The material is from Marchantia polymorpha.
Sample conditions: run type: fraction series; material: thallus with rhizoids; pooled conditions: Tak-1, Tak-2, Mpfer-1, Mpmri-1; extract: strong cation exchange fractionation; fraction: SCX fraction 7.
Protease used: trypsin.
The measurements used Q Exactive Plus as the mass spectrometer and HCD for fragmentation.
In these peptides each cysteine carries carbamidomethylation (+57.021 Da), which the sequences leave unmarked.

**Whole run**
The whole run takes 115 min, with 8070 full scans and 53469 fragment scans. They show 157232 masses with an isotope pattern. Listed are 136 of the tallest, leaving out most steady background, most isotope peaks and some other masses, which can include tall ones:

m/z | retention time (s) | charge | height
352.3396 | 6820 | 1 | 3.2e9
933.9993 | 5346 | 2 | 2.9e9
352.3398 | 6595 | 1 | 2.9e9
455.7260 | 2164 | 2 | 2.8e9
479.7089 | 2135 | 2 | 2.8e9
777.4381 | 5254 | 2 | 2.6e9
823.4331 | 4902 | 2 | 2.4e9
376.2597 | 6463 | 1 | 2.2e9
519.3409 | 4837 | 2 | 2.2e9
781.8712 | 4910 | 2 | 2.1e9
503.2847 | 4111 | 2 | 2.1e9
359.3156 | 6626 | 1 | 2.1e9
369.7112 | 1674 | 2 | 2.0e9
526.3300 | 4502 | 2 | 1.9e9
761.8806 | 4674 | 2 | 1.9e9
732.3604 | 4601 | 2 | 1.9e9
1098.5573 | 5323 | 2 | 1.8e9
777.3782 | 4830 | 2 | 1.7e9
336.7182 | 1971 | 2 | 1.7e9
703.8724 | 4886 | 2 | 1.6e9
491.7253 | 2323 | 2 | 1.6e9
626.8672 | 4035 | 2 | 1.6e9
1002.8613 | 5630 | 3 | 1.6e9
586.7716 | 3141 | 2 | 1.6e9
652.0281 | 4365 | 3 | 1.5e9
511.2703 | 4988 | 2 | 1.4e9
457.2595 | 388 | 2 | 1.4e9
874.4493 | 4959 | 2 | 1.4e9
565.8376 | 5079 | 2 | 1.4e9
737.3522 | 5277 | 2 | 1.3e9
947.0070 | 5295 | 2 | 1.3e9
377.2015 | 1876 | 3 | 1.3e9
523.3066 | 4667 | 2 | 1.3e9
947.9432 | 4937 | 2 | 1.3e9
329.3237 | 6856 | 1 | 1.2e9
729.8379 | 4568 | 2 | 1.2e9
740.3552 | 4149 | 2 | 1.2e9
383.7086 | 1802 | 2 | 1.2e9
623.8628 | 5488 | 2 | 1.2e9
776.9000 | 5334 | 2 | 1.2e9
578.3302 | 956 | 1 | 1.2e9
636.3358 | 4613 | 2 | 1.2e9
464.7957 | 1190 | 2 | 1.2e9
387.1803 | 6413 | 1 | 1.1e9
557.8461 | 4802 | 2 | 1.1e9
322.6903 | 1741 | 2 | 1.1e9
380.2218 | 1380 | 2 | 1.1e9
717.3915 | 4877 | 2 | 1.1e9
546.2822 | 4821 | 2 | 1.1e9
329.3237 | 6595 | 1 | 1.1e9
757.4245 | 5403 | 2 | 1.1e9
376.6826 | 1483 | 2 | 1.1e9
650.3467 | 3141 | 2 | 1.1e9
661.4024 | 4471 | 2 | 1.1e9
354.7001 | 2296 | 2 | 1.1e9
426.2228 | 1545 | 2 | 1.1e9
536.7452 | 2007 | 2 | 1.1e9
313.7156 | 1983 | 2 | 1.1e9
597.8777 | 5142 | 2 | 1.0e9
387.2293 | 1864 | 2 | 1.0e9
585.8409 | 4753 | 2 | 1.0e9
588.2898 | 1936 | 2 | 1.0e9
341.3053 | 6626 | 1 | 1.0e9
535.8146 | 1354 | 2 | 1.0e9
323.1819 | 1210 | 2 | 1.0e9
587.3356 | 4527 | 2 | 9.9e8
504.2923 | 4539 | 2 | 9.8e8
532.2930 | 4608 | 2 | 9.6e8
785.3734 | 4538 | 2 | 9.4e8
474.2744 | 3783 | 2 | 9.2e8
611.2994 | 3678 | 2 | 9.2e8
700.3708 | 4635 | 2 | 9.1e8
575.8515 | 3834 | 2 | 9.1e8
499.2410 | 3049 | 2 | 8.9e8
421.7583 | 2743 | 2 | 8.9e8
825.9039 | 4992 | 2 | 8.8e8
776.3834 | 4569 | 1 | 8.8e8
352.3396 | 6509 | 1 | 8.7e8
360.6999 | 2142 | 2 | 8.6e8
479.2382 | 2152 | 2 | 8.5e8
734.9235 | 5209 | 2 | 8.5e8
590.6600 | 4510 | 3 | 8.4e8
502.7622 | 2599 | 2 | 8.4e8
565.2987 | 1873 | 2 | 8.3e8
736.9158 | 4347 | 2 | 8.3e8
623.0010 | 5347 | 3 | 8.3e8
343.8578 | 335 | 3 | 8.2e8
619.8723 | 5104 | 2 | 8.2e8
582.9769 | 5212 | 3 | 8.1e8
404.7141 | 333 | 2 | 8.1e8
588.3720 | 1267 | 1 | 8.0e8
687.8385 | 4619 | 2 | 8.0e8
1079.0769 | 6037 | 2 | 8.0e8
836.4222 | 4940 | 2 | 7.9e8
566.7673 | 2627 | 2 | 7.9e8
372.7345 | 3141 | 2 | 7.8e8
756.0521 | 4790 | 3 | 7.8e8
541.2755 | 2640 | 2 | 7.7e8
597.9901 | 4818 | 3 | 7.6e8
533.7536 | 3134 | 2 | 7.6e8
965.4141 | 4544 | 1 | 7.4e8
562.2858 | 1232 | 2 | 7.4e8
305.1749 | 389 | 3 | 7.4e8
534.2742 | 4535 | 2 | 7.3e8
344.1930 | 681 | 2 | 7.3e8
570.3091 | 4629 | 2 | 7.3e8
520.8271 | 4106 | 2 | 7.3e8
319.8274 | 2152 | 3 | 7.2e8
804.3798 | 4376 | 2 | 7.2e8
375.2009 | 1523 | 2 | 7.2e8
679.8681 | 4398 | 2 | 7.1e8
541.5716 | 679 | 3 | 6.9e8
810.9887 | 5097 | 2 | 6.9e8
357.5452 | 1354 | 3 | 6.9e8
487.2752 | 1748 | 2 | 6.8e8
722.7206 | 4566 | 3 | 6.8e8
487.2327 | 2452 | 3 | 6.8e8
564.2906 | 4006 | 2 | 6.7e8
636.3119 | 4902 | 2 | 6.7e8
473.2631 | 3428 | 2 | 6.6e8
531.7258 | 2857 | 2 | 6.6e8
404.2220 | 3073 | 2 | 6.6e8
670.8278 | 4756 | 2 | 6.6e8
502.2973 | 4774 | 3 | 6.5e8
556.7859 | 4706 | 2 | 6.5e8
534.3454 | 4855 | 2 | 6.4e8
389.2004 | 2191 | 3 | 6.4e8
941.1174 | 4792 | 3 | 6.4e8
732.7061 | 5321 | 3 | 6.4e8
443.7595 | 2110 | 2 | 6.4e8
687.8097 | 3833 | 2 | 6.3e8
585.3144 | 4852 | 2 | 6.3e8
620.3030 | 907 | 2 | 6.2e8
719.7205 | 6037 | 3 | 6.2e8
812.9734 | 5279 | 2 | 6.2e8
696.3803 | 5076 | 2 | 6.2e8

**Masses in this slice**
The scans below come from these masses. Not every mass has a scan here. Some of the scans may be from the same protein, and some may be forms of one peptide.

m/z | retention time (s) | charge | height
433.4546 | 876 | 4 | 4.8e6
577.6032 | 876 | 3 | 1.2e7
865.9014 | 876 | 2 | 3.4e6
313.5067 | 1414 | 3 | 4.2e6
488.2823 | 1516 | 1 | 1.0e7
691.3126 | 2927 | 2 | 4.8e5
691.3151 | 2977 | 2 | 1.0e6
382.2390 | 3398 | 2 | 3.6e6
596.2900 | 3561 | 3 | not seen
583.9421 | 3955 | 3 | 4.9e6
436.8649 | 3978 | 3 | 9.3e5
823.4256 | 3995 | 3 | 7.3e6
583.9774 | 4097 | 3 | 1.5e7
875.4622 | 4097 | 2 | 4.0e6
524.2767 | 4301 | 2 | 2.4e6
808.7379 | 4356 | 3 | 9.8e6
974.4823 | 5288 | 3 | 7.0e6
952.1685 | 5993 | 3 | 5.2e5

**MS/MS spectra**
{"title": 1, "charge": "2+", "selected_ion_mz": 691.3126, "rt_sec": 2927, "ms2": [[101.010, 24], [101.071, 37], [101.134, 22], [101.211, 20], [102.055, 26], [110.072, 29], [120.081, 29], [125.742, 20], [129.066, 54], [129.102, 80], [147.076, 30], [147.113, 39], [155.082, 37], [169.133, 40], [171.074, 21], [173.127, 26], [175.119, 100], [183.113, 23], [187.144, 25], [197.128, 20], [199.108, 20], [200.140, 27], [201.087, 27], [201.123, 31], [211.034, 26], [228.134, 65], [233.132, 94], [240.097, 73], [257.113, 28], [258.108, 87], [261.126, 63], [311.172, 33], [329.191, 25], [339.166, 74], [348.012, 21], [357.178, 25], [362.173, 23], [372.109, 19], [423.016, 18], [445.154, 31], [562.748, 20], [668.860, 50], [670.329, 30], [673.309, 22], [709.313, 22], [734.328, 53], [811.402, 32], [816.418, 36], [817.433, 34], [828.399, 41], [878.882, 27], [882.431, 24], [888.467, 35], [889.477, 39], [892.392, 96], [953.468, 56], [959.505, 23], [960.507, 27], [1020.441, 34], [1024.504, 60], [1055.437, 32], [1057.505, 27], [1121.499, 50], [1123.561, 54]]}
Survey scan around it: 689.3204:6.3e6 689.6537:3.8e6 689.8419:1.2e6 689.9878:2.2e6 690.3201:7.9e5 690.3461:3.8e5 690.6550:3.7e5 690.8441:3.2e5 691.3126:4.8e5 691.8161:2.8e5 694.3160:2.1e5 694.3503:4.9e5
Hits:
  M[Oxidation]LTQGTPM[Oxidation]WER, good, 95%
From: Glutathione S-transferase C-terminal domain-containing protein (Mp_3g19170, A0AAF6B2G5)
Peak labels: 101.071 (immonium Q), 102.055 (immonium E), 175.119 (y1+), 197.128 (b2-CH4SO+), 233.132 (a2+), 261.126 (b2+), 362.173 (b3+), 670.329 (y5-CH4SO+), 734.328 (y5+), 828.399 (y7-CH4SO+), 892.392 (b8+), 1057.505 (y9-CH4SO+), 1121.499 (y9+)

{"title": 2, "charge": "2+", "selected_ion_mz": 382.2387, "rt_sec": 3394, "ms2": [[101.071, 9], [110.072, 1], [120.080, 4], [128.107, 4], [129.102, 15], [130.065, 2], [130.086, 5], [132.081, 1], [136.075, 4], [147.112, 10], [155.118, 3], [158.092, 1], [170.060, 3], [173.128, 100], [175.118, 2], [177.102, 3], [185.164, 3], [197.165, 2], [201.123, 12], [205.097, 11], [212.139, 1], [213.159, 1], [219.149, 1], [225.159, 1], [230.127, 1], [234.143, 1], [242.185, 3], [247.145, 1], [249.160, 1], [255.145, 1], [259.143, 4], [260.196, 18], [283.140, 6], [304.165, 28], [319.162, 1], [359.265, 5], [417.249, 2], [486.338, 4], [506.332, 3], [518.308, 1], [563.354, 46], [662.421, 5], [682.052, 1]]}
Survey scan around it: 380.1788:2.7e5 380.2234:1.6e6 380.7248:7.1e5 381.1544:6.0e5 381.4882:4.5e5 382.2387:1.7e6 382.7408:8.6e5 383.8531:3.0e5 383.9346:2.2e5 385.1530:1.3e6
Hits:
  TVGFVLK, firm, 99%
From: Protein CHLORORESPIRATORY REDUCTION 6, chloroplastic (Mp_5g09020, A0AAF6BGG4)
Peak labels: 120.080 (immonium F), 129.102 (y1-H2O+), 130.086 (y1-NH3+), 147.112 (y1+), 173.128 (a2+), 177.102 (int. GF-CO), 185.164 (int. VL-CO), 201.123 (b2+), 205.097 (int. GF), 213.159 (int. VL), 219.149 (int. FV-CO), 242.185 (y2-H2O+), 247.145 (int. FV), 260.196 (y2+), 304.165 (int. VGF), 359.265 (y3+), 417.249 (int. GFVL), 506.332 (y4+), 563.354 (y5+), 662.421 (y6+)

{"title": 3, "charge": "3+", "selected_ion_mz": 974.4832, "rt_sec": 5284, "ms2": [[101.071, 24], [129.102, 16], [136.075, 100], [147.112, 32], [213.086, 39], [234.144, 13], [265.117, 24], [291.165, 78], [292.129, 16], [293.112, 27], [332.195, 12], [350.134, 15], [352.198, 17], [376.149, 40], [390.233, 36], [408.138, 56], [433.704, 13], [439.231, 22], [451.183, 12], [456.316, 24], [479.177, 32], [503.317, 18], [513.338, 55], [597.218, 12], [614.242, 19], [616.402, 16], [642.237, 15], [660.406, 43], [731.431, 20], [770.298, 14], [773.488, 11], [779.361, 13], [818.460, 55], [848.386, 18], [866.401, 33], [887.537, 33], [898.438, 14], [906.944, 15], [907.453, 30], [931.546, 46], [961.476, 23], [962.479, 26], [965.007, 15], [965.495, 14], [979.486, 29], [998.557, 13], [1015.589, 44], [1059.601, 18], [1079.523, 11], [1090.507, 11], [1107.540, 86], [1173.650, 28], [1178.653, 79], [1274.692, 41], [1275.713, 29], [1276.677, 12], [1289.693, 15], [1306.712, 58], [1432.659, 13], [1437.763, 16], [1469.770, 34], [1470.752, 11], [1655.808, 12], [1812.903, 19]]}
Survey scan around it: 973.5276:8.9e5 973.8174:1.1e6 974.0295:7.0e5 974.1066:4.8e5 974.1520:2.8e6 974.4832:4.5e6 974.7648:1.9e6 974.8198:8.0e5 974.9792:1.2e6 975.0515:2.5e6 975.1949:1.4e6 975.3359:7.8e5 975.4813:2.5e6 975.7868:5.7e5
Hits:
  TLHSPENSIQPDYYTNQLSDLLVGSK with an M+2 precursor, firm, 99%
From: phosphoglycolate phosphatase (Mp_1g26270, A0AAF6AUG3)
Peak labels: 101.071 (immonium Q), 129.102 (y1-H2O+), 136.075 (immonium Y), 147.112 (y1+), 213.086 (int. PD), 234.144 (y2+), 265.117 (int. YT), 291.165 (y3+), 352.198 (b3+), 376.149 (int. PDY), 390.233 (y4+), 433.704 (b8++), 439.231 (b4+), 503.317 (y5+), 616.402 (y6+), 731.431 (y7+), 779.361 (b7+), 818.460 (y8+), 848.386 (b8-H2O+), 866.401 (b8+), 898.438 (y16-NH3++), 906.944 (y16++), 907.453 (y16++ iso1), 931.546 (y9+), 961.476 (b9-H2O+), 962.479 (y17-NH3++), 979.486 (b9+), 1059.601 (y10+), 1090.507 (b10-NH3+), 1107.540 (b10+), 1173.650 (y11+), 1274.692 (y12+), 1437.763 (y13+), 1812.903 (y16+)

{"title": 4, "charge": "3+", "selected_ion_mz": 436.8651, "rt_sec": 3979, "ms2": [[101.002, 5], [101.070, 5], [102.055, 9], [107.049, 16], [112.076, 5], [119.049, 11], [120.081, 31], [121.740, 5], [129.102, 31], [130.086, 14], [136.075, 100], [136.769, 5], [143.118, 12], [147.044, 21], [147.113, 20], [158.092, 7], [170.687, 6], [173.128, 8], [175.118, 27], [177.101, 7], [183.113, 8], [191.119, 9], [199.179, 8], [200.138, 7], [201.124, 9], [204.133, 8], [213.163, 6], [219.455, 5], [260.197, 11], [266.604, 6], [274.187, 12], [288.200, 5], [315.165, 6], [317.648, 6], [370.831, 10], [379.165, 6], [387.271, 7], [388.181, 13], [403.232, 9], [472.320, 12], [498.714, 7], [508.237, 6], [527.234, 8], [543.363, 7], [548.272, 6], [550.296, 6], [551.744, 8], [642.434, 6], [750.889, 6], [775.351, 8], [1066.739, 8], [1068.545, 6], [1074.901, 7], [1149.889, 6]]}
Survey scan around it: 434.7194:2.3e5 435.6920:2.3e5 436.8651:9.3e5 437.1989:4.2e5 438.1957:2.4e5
Hits: unassigned

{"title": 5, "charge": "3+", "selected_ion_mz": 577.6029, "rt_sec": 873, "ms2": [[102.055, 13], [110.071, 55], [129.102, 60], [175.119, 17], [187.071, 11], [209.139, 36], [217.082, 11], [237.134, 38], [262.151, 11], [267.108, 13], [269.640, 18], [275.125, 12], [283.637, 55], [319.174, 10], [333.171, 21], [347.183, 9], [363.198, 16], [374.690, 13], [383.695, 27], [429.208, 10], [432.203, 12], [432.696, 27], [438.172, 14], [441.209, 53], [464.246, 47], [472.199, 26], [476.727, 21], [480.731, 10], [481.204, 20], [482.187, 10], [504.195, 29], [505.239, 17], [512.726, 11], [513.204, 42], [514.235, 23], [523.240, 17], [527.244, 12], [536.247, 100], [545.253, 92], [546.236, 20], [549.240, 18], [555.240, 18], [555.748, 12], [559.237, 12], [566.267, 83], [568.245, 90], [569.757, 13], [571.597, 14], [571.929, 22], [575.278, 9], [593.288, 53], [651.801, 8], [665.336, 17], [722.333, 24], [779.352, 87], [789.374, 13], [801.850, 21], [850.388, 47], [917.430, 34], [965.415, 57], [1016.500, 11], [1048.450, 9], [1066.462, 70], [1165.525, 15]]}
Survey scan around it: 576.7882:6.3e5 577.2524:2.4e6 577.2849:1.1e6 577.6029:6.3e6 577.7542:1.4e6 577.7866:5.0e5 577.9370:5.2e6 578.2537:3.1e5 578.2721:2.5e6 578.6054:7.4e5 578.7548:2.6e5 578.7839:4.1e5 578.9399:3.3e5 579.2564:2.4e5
Hits:
  KNDAHVTDAGEETTSR, firm, 99%
From: Rho termination factor-like N-terminal domain-containing protein (AXG93_960s1000, A0A176VIC5)
Peak labels: 102.055 (immonium E), 110.071 (immonium H), 175.119 (y1+), 187.071 (int. DA), 209.139 (int. HV-CO), 217.082 (int. TD), 237.134 (int. HV), 262.151 (y2+), 275.125 (b5-NH3++), 283.637 (b5++), 333.171 (b6++), 363.198 (y3+), 374.690 (b7-H2O++), 383.695 (b7++), 429.208 (b4+), 432.203 (b8-H2O++), 432.696 (b8-NH3++), 438.172 (int. NDAH), 441.209 (b8++), 464.246 (y4+), 476.727 (b9++), 505.239 (b10++), 549.240 (b5-NH3+), 566.267 (b5+), 569.757 (b11++), 571.597 (precursor-H2O+++), 571.929 (precursor-NH3+++), 575.278 (y5-H2O+), 593.288 (y5+), 651.801 (y12++), 665.336 (b6+), 722.333 (y6+), 779.352 (y7+), 801.850 (y15++), 850.388 (y8+), 965.415 (y9+), 1048.450 (y10-H2O+), 1066.462 (y10+), 1165.525 (y11+)

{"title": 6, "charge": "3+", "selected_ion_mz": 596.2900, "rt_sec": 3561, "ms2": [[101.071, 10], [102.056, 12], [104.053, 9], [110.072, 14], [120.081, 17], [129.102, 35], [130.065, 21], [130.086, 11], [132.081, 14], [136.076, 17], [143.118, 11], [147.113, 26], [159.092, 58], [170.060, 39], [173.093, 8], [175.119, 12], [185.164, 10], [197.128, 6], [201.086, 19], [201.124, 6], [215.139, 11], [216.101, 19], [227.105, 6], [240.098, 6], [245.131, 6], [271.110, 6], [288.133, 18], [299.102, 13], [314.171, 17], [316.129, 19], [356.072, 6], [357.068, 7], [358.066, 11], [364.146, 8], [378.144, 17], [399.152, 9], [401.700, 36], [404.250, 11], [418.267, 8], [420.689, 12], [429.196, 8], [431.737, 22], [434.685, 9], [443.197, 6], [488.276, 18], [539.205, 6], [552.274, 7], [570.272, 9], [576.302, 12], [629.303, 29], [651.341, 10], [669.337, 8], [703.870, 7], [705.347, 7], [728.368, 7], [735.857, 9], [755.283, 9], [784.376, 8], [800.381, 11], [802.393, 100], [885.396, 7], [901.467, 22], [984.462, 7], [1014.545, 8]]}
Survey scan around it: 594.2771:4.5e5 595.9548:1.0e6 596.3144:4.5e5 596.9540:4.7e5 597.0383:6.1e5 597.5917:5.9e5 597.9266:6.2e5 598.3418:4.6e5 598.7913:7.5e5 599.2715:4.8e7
Hits:
  WEATM[Oxidation]HLVPEGDASVK with an M+1 precursor, good, 90%
  WEATMH[Oxidation]LVPEGDASVK with an M+1 precursor, speculative, 5%
From: Bet v I/Major latex protein domain-containing protein (AXG93_673s1260, A0A176WIT6)
Peak labels, taking the likeliest candidate: 102.056 (immonium E), 104.053 (immonium M), 110.072 (immonium H), 129.102 (y1-H2O+), 130.086 (y1-NH3+), 147.113 (y1+), 159.092 (immonium W), 173.093 (int. AT), 197.128 (int. VP), 201.086 (int. EA), 288.133 (a2+), 316.129 (b2+), 399.152 (int. PEGD), 401.700 (y8++), 404.250 (y4+), 443.197 (b7++), 576.302 (y6+), 703.870 (y14-CH4SO++), 705.347 (y7+), 735.857 (y14++), 784.376 (y8-H2O+), 800.381 (y15++), 802.393 (y8+), 885.396 (b7+), 901.467 (y9+), 984.462 (b8+), 1014.545 (y10+)

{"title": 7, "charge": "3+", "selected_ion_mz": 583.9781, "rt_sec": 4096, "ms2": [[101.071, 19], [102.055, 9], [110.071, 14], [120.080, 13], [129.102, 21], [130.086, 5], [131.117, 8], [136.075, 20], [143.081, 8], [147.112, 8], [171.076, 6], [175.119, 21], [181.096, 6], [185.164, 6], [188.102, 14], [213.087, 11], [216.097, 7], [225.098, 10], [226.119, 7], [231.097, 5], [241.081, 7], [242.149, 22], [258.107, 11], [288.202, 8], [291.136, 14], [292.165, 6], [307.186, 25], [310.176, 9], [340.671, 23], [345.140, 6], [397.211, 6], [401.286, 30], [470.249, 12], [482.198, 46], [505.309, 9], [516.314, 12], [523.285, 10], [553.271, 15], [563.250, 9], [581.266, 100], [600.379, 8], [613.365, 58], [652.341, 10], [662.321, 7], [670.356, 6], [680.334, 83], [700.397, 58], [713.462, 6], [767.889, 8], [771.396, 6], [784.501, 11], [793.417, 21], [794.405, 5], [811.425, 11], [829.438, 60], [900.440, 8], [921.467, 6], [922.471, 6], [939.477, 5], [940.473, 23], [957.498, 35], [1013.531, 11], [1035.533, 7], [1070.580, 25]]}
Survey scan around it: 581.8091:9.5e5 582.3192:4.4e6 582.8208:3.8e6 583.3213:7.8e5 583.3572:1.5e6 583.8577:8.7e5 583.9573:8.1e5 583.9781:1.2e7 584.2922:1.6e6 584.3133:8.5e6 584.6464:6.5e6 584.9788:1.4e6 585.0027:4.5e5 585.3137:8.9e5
Hits:
  HSEQVVLQESPDILR, firm, 99%
From: Glutathione S-transferase C-terminal domain-containing protein (Mp_3g19170, A0AAF6B2G5)
Peak labels: 101.071 (immonium Q), 102.055 (immonium E), 110.071 (immonium H), 175.119 (y1+), 213.087 (int. PD), 225.098 (b2+), 242.149 (int. LQ), 258.107 (int. EQ), 288.202 (y2+), 291.136 (b5++), 307.186 (y5++), 340.671 (b6++), 345.140 (int. SEQ), 397.211 (b7++), 401.286 (y3+), 470.249 (y8-H2O++), 482.198 (b4+), 516.314 (y4+), 553.271 (a5+), 563.250 (b5-H2O+), 581.266 (b5+), 613.365 (y5+), 652.341 (a6+), 662.321 (b6-H2O+), 680.334 (b6+), 700.397 (y6+), 793.417 (b7+), 811.425 (y7-H2O+), 829.438 (y7+), 921.467 (b8+), 922.471 (b8+ iso1), 940.473 (y8-NH3+), 957.498 (y8+), 1070.580 (y9+)

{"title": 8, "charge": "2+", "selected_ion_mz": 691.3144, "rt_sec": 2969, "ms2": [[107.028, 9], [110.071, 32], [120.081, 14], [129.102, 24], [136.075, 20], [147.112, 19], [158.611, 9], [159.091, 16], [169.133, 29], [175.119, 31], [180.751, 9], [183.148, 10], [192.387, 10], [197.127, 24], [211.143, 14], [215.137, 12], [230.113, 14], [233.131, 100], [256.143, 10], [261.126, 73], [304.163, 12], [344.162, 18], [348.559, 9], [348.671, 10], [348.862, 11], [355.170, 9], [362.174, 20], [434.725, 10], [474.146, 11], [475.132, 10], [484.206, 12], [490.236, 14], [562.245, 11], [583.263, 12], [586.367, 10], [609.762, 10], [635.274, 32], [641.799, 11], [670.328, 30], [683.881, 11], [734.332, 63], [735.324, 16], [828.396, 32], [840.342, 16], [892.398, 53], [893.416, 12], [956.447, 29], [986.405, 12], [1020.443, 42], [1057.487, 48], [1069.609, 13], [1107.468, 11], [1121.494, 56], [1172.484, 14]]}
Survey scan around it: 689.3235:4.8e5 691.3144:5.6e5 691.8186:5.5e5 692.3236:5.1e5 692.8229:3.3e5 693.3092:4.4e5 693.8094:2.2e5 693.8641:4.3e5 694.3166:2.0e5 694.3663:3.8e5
The same precursor as scan 1. Shared peaks include scan 1's b2+, b3+, b8+, y1+, y5+ and y9+.
Hits:
  M[Oxidation]LTQGTPM[Oxidation]WER, firm, 99%
From: Glutathione S-transferase C-terminal domain-containing protein (Mp_3g19170, A0AAF6B2G5)
Peak labels: 159.091 (immonium W), 175.119 (y1+), 197.127 (b2-CH4SO+), 215.137 (int. LT), 230.113 (int. TQ), 233.131 (a2+), 261.126 (b2+), 304.163 (y2+), 344.162 (b3-H2O+), 362.174 (b3+), 490.236 (b4+), 670.328 (y5-CH4SO+), 734.332 (y5+), 828.396 (y7-CH4SO+), 892.398 (b8+), 1020.443 (y8+), 1121.494 (y9+)

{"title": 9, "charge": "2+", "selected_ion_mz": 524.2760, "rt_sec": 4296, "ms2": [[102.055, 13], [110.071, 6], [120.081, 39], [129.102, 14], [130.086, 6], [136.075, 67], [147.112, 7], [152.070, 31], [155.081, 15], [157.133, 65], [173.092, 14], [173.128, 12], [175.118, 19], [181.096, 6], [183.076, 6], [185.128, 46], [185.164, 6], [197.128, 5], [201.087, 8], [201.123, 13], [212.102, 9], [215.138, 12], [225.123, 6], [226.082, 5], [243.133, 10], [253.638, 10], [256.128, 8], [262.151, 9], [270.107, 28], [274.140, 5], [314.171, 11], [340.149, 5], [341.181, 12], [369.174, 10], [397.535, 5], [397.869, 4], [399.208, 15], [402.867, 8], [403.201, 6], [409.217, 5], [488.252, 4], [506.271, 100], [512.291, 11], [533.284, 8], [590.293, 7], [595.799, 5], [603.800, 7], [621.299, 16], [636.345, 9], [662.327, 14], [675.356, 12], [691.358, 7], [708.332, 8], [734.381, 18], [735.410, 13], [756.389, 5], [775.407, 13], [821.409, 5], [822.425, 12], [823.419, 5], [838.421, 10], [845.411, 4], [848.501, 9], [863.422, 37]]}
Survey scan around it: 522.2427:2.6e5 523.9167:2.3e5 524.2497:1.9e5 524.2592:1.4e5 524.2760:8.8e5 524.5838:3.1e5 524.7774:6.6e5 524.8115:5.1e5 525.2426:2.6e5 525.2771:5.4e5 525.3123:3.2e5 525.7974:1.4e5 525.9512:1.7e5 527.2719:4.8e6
Hits:
  ALELDPSFR, firm, 99%
From: Uncharacterized protein (Mp_1g14860, A0AAF6AQ96)
Peak labels: 102.055 (immonium E), 120.081 (immonium F), 157.133 (a2+), 175.118 (y1+), 185.128 (b2+), 215.138 (int. LE-CO), 225.123 (int. LE-H2O), 243.133 (int. LE), 253.638 (y4++), 314.171 (b3+), 409.217 (y3+), 506.271 (y4+), 621.299 (y5+), 734.381 (y6+), 845.411 (y7-H2O+), 863.422 (y7+)

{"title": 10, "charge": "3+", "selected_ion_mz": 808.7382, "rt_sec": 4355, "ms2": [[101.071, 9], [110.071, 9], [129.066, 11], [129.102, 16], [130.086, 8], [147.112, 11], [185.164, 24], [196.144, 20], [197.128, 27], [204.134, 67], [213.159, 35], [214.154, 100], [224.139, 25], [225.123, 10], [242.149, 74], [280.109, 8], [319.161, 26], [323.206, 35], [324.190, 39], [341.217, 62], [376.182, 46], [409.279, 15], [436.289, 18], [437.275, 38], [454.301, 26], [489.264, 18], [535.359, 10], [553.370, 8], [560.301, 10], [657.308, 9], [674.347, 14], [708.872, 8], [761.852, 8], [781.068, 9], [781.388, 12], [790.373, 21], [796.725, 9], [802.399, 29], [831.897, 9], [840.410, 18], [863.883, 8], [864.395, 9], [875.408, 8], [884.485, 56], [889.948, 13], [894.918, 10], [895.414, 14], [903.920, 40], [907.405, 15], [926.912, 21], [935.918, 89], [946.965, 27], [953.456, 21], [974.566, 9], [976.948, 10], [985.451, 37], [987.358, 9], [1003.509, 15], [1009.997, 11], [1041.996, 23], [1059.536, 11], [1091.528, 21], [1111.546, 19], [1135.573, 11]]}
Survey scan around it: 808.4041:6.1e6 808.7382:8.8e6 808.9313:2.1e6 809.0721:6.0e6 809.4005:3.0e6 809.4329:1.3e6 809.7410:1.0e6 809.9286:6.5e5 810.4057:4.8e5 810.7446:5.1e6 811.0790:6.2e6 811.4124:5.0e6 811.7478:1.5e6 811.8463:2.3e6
Hits:
  TTSEINVQISTLETSESTRGDR, tentative, 60%
  something unlisted, tentative, 40%
From: Rho termination factor-like N-terminal domain-containing protein (AXG93_960s1000, A0A176VIC5), if the peptide is right
Peak labels: 101.071 (immonium Q), 831.897 (y15-NH3++), 840.410 (y15++), 889.948 (y16++), 946.965 (y17++), 1003.509 (y18++), 1111.546 (y20++)

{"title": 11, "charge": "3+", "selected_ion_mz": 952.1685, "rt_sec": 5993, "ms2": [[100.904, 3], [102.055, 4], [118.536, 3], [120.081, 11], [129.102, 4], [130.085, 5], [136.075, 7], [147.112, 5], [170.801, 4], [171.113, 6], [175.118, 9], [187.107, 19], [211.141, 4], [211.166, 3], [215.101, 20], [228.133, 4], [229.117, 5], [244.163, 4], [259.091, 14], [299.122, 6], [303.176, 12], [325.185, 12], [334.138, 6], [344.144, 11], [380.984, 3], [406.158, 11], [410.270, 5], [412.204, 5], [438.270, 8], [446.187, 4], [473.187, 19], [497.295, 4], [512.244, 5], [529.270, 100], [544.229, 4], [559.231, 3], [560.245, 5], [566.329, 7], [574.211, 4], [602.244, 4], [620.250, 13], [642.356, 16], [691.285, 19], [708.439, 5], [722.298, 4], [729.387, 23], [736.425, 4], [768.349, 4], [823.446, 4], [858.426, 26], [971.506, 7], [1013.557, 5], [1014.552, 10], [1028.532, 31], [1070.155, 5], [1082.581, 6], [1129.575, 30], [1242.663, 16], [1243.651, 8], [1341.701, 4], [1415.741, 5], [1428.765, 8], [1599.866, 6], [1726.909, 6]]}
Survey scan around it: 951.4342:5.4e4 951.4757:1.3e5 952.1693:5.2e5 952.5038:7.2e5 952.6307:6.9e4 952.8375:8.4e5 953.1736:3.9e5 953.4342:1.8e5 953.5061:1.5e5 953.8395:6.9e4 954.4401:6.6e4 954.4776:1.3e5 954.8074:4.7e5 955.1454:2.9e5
Hits:
  DVEEFAPLNIQGLSVLTGLESLPEQR, firm, 99%
From: Rho termination factor-like N-terminal domain-containing protein (AXG93_960s1000, A0A176VIC5)
Peak labels: 102.055 (immonium E), 120.081 (immonium F), 171.113 (int. GL), 175.118 (y1+), 187.107 (a2+), 211.141 (int. PL), 215.101 (b2+), 228.133 (int. LN), 229.117 (int. VE), 259.091 (int. EE), 303.176 (y2+), 325.185 (int. PLN), 344.144 (b3+), 406.158 (int. EEF), 438.270 (int. PLNI), 473.187 (b4+), 512.244 (y4-NH3+), 529.270 (y4+), 566.329 (int. PLNIQ), 602.244 (b5-H2O+), 620.250 (b5+), 642.356 (y5+), 691.285 (b6+), 729.387 (y6+), 858.426 (y7+), 971.506 (y8+), 1028.532 (y9+), 1082.581 (y20++), 1129.575 (y10+), 1242.663 (y11+), 1428.765 (y13+), 1726.909 (y16+)

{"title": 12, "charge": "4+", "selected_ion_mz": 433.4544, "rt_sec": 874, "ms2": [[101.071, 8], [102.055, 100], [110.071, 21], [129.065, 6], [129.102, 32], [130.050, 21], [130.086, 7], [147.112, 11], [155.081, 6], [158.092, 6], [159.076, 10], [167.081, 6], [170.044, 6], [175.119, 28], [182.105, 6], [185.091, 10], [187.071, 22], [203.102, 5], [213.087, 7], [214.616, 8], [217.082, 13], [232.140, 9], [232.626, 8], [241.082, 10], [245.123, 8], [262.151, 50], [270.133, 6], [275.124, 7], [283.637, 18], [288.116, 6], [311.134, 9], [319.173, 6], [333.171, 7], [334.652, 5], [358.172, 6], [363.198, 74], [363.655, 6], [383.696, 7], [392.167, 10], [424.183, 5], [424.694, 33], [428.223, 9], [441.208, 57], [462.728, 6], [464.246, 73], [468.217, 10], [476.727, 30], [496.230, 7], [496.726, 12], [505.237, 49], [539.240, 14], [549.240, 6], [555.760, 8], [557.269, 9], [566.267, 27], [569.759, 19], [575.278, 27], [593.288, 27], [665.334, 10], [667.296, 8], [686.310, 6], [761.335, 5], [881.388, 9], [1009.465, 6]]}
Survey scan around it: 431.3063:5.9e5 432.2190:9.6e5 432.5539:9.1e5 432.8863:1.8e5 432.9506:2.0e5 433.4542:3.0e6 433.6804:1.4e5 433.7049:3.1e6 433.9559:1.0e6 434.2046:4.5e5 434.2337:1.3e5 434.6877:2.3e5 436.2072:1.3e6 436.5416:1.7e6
The same neutral mass as scan 5, at another charge and at about the same time. Shared peaks include scan 5's b9++, b10++, b11++, y1+, y2+, y3+, y4+ and y5+.
Hits:
  KNDAHVTDAGEETTSR, firm, 99%
From: Rho termination factor-like N-terminal domain-containing protein (AXG93_960s1000, A0A176VIC5)
Peak labels: 101.071 (int. AG-CO), 102.055 (immonium E), 110.071 (immonium H), 129.065 (int. AG), 158.092 (y1-NH3+), 159.076 (int. DA-CO), 175.119 (y1+), 182.105 (y3++), 185.091 (int. TT-H2O), 187.071 (int. DA), 203.102 (int. TT), 217.082 (int. TD), 232.626 (y4++), 245.123 (y2-NH3+), 262.151 (y2+), 275.124 (b5-NH3++), 283.637 (b5++), 288.116 (int. TDA), 333.171 (b6++), 358.172 (b3+), 363.198 (y3+), 383.696 (b7++), 441.208 (b8++), 464.246 (y4+), 468.217 (b9-NH3++), 476.727 (b9++), 496.230 (b10-H2O++), 496.726 (b10-NH3++), 505.237 (b10++), 549.240 (b5-NH3+), 566.267 (b5+), 569.759 (b11++), 575.278 (y5-H2O+), 593.288 (y5+), 665.334 (b6+), 761.335 (y7-H2O+), 1009.465 (b10+)

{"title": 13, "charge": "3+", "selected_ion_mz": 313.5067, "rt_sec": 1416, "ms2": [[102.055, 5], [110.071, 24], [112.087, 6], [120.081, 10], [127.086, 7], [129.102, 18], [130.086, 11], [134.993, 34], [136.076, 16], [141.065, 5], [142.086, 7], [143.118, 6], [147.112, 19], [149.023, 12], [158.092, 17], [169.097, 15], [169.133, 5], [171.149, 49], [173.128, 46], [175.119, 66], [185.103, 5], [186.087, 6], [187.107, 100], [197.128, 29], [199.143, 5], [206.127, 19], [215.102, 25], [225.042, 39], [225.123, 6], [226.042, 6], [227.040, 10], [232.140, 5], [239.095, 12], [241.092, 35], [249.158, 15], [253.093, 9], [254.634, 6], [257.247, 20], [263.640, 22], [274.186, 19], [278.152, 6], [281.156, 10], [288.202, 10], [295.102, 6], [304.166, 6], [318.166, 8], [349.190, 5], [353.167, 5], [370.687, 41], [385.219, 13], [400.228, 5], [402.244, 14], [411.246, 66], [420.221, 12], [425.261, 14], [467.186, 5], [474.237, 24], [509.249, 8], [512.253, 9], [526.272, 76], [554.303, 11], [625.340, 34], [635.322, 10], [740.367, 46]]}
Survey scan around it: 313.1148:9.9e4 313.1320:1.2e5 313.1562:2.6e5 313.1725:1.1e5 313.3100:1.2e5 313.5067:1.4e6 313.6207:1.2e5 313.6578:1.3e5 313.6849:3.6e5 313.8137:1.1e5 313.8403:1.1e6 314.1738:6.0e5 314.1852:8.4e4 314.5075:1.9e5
Hits:
  VVDVDHVR, firm, 99%
From: Transcription elongation factor SPT5 (Mp_5g05240, A0AAF6BF57)
Peak labels: 110.071 (immonium H), 112.087 (immonium R-NH3), 158.092 (y1-NH3+), 171.149 (a2+), 175.119 (y1+), 187.107 (int. VD-CO), 199.143 (b2+), 206.127 (y3++), 215.102 (int. VD), 253.093 (int. DH), 254.634 (y4-H2O++), 263.640 (y4++), 274.186 (y2+), 304.166 (y5-H2O++), 370.687 (y6++), 411.246 (y3+), 420.221 (y7++), 467.186 (int. DVDH), 509.249 (y4-NH3+), 526.272 (y4+), 625.340 (y5+), 740.367 (y6+)

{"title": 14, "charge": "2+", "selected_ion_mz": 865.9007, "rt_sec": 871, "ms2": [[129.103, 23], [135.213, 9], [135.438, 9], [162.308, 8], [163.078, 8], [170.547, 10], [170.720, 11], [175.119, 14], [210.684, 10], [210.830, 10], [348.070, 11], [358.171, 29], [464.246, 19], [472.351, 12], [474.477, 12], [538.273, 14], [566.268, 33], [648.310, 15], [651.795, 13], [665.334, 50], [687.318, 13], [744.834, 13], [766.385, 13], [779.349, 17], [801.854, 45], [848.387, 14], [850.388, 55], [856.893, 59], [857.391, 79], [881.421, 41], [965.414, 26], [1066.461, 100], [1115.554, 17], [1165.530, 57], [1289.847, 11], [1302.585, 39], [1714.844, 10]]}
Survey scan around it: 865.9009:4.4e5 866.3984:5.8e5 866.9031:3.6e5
The same neutral mass as scan 5, in a different charge state and at about the same time. Shared peaks include that scan's y4+, y7+, y8+, y9+, y10+, y11+, y12++ and y15++.
Hits:
  KNDAHVTDAGEETTSR, firm, 99%
From: Rho termination factor-like N-terminal domain-containing protein (AXG93_960s1000, A0A176VIC5)
Peak labels: 175.119 (y1+), 358.171 (b3+), 464.246 (y4+), 538.273 (a5+), 566.268 (b5+), 648.310 (b6-NH3+), 651.795 (y12++), 665.334 (b6+), 687.318 (y13++), 744.834 (y14++), 766.385 (b7+), 779.349 (y7+), 801.854 (y15++), 850.388 (y8+), 856.893 (precursor-H2O++), 857.391 (precursor-NH3++), 881.421 (b8+), 965.414 (y9+), 1066.461 (y10+), 1165.530 (y11+), 1302.585 (y12+)

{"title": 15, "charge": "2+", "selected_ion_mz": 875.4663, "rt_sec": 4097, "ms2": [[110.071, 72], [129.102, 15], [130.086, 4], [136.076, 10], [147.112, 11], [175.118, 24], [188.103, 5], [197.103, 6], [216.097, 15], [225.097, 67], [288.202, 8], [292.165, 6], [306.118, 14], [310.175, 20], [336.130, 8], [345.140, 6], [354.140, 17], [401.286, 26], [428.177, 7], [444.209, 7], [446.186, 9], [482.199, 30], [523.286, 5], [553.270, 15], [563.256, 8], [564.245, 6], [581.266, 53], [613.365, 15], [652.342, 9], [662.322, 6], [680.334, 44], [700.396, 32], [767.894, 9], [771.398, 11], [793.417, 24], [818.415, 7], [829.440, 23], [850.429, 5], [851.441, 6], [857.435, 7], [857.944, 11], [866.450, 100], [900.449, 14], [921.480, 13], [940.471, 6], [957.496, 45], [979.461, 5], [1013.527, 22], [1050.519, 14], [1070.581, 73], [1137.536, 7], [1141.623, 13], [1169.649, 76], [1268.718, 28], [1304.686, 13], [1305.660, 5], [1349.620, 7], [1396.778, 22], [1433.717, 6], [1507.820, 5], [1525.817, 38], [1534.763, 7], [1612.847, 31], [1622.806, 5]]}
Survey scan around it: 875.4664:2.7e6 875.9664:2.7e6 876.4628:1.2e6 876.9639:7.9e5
The same neutral mass as scan 7, in a different charge state and at about the same time. Shared peaks include scan 7's y1+, y2+, y3+, y5+, y6+, y7+, y8+ and y9+.
Hits:
  HSEQVVLQESPDILR, good, 90%
From: Glutathione S-transferase C-terminal domain-containing protein (Mp_3g19170, A0AAF6B2G5)
Peak labels: 110.071 (immonium H), 175.118 (y1+), 197.103 (a2+), 225.097 (b2+), 288.202 (y2+), 336.130 (b3-H2O+), 345.140 (int. SEQ), 354.140 (b3+), 401.286 (y3+), 444.209 (int. SEQV), 482.199 (b4+), 553.270 (a5+), 563.256 (b5-H2O+), 564.245 (b5-NH3+), 581.266 (b5+), 613.365 (y5+), 652.342 (a6+), 662.322 (b6-H2O+), 680.334 (b6+), 700.396 (y6+), 793.417 (b7+), 829.440 (y7+), 866.450 (precursor-H2O++), 921.480 (b8+), 940.471 (y8-NH3+), 957.496 (y8+), 1050.519 (b9+), 1070.581 (y9+), 1169.649 (y10+), 1268.718 (y11+), 1349.620 (b12+), 1396.778 (y12+), 1525.817 (y13+), 1612.847 (y14+)

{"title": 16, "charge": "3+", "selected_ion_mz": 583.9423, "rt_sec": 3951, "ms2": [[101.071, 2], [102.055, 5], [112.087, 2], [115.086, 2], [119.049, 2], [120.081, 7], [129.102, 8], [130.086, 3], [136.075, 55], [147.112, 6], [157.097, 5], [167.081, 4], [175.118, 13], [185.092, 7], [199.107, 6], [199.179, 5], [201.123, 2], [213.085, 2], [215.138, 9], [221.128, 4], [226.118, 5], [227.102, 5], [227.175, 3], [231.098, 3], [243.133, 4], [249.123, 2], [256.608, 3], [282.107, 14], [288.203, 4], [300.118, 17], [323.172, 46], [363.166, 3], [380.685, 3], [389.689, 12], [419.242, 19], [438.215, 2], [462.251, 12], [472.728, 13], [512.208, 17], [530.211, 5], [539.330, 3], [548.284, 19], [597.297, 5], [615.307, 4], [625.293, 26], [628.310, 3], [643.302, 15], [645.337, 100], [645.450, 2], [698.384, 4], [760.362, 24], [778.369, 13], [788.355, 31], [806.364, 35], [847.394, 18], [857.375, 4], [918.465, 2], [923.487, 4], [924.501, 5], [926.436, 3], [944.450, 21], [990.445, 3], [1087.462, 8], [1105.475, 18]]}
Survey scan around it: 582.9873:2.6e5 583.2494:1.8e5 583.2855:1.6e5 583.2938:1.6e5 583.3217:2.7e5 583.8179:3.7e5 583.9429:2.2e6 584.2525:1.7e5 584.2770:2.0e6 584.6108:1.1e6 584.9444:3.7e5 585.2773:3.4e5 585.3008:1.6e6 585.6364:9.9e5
Hits:
  EEDRLYPSDPEMLR, firm, 99%
From: Glutathione S-transferase C-terminal domain-containing protein (Mp_3g19170, A0AAF6B2G5)
Peak labels: 102.055 (a1+), 112.087 (immonium R-NH3), 136.075 (immonium Y), 157.097 (int. PS-CO), 167.081 (int. PS-H2O), 175.118 (y1+), 185.092 (int. PS), 199.107 (int. PE-CO), 213.085 (int. DP), 227.102 (int. PE), 231.098 (a2+), 256.608 (b4-H2O++), 282.107 (int. PSD-H2O), 288.203 (y2+), 300.118 (int. PSD), 323.172 (y5++), 380.685 (y6++), 419.242 (y3+), 472.728 (y8++), 512.208 (b4-H2O+), 548.284 (y4+), 615.307 (a5+), 625.293 (b5-H2O+), 628.310 (y5-NH3+), 643.302 (b5+), 645.337 (y5+), 760.362 (y6+), 778.369 (a6+), 788.355 (b13++), 806.364 (b6+), 847.394 (y7+), 926.436 (y8-H2O+), 944.450 (y8+), 990.445 (b8+), 1087.462 (b9-H2O+), 1105.475 (b9+)

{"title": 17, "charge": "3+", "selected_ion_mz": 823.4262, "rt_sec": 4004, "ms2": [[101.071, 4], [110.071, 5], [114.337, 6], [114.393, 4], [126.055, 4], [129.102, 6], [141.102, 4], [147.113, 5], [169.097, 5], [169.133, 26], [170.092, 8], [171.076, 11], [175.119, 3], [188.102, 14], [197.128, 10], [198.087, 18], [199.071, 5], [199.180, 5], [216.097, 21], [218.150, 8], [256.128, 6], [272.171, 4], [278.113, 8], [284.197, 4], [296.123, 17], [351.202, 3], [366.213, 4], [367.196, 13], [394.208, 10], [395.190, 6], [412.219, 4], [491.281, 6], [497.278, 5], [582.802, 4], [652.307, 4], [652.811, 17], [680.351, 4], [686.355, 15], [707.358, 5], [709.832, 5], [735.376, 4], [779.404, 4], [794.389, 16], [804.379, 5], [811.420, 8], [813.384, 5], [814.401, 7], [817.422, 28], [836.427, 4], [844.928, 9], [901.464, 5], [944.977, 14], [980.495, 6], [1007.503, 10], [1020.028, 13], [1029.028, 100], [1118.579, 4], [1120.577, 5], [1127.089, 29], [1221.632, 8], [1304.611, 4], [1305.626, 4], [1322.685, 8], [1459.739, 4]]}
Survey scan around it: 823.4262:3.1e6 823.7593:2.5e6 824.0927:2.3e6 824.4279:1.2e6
Hits:
  QSPVPASIGATHTTLNVSSESSVAK, firm, 99%
From: Rho termination factor-like N-terminal domain-containing protein (AXG93_960s1000, A0A176VIC5)
Peak labels: 101.071 (a1+), 110.071 (immonium H), 129.102 (y1-H2O+), 141.102 (int. PA-CO), 147.113 (y1+), 169.097 (int. PA), 169.133 (int. PV-CO), 188.102 (a2+), 197.128 (int. PV), 198.087 (b2-H2O+), 199.071 (b2-NH3+), 216.097 (b2+), 218.150 (y2+), 256.128 (int. PAS), 296.123 (b3-NH3+), 394.208 (b4-H2O+), 395.190 (b4-NH3+), 412.219 (b4+), 491.281 (y5+), 707.358 (y7+), 779.404 (b16-H2O++), 794.389 (y8+), 817.422 (precursor-H2O+++), 844.928 (y17++), 901.464 (y18++), 944.977 (y19++), 980.495 (y20++), 1007.503 (y10+), 1020.028 (y21-H2O++), 1029.028 (y21++), 1118.579 (y23-NH3++), 1120.577 (y11+), 1127.089 (y23++), 1221.632 (y12+), 1322.685 (y13+), 1459.739 (y14+)

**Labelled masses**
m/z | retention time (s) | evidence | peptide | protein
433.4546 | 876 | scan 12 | KNDAHVTDAGEETTSR | Rho termination factor-like N-terminal domain-containing protein (A0A176VIC5)
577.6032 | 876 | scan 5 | KNDAHVTDAGEETTSR | Rho termination factor-like N-terminal domain-containing protein (A0A176VIC5)
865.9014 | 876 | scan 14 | KNDAHVTDAGEETTSR | Rho termination factor-like N-terminal domain-containing protein (A0A176VIC5)
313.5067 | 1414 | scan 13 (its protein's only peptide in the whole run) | VVDVDHVR | Transcription elongation factor SPT5 (A0AAF6BF57) (rests on one peptide)
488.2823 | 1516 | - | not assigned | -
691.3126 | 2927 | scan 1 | M[Oxidation]LTQGTPM[Oxidation]WER | Glutathione S-transferase C-terminal domain-containing protein (A0AAF6B2G5)
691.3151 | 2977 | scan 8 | M[Oxidation]LTQGTPM[Oxidation]WER | Glutathione S-transferase C-terminal domain-containing protein (A0AAF6B2G5)
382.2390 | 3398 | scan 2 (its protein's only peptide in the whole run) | TVGFVLK | Protein CHLORORESPIRATORY REDUCTION 6, chloroplastic (A0AAF6BGG4) (rests on one peptide)
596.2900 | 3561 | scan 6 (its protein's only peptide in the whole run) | WEATM[Oxidation]HLVPEGDASVK with an M+1 precursor (site uncertain) | Bet v I/Major latex protein domain-containing protein (A0A176WIT6) (rests on one peptide)
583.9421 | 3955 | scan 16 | EEDRLYPSDPEMLR | Glutathione S-transferase C-terminal domain-containing protein (A0AAF6B2G5)
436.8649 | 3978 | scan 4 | not assigned | -
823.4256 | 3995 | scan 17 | QSPVPASIGATHTTLNVSSESSVAK | Rho termination factor-like N-terminal domain-containing protein (A0A176VIC5)
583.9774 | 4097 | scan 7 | HSEQVVLQESPDILR | Glutathione S-transferase C-terminal domain-containing protein (A0AAF6B2G5)
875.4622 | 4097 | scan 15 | HSEQVVLQESPDILR | Glutathione S-transferase C-terminal domain-containing protein (A0AAF6B2G5)
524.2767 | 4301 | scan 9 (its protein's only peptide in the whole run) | ALELDPSFR | Uncharacterized protein (A0AAF6AQ96) (rests on one peptide)
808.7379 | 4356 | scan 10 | TTSEINVQISTLETSESTRGDR (uncertain) | Rho termination factor-like N-terminal domain-containing protein (A0A176VIC5), if the peptide is right
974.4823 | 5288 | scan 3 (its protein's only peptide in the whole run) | TLHSPENSIQPDYYTNQLSDLLVGSK with an M+2 precursor | phosphoglycolate phosphatase (A0AAF6AUG3) (rests on one peptide)
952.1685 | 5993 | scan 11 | DVEEFAPLNIQGLSVLTGLESLPEQR | Rho termination factor-like N-terminal domain-containing protein (A0A176VIC5)

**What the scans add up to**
- Scans 1, 7, 8, 15 and 16: 3 peptides of Glutathione S-transferase C-terminal domain-containing protein (Mp_3g19170, A0AAF6B2G5). These scans cover residues 69-83, 92-105 and 139-149 of its 268 residues.
- Scans 5, 11, 12, 14 and 17: 3 peptides of Rho termination factor-like N-terminal domain-containing protein (AXG93_960s1000, A0A176VIC5). These scans cover residues 127-142, 171-195 and 279-304 of its 852 residues. Scan 10 may belong here too.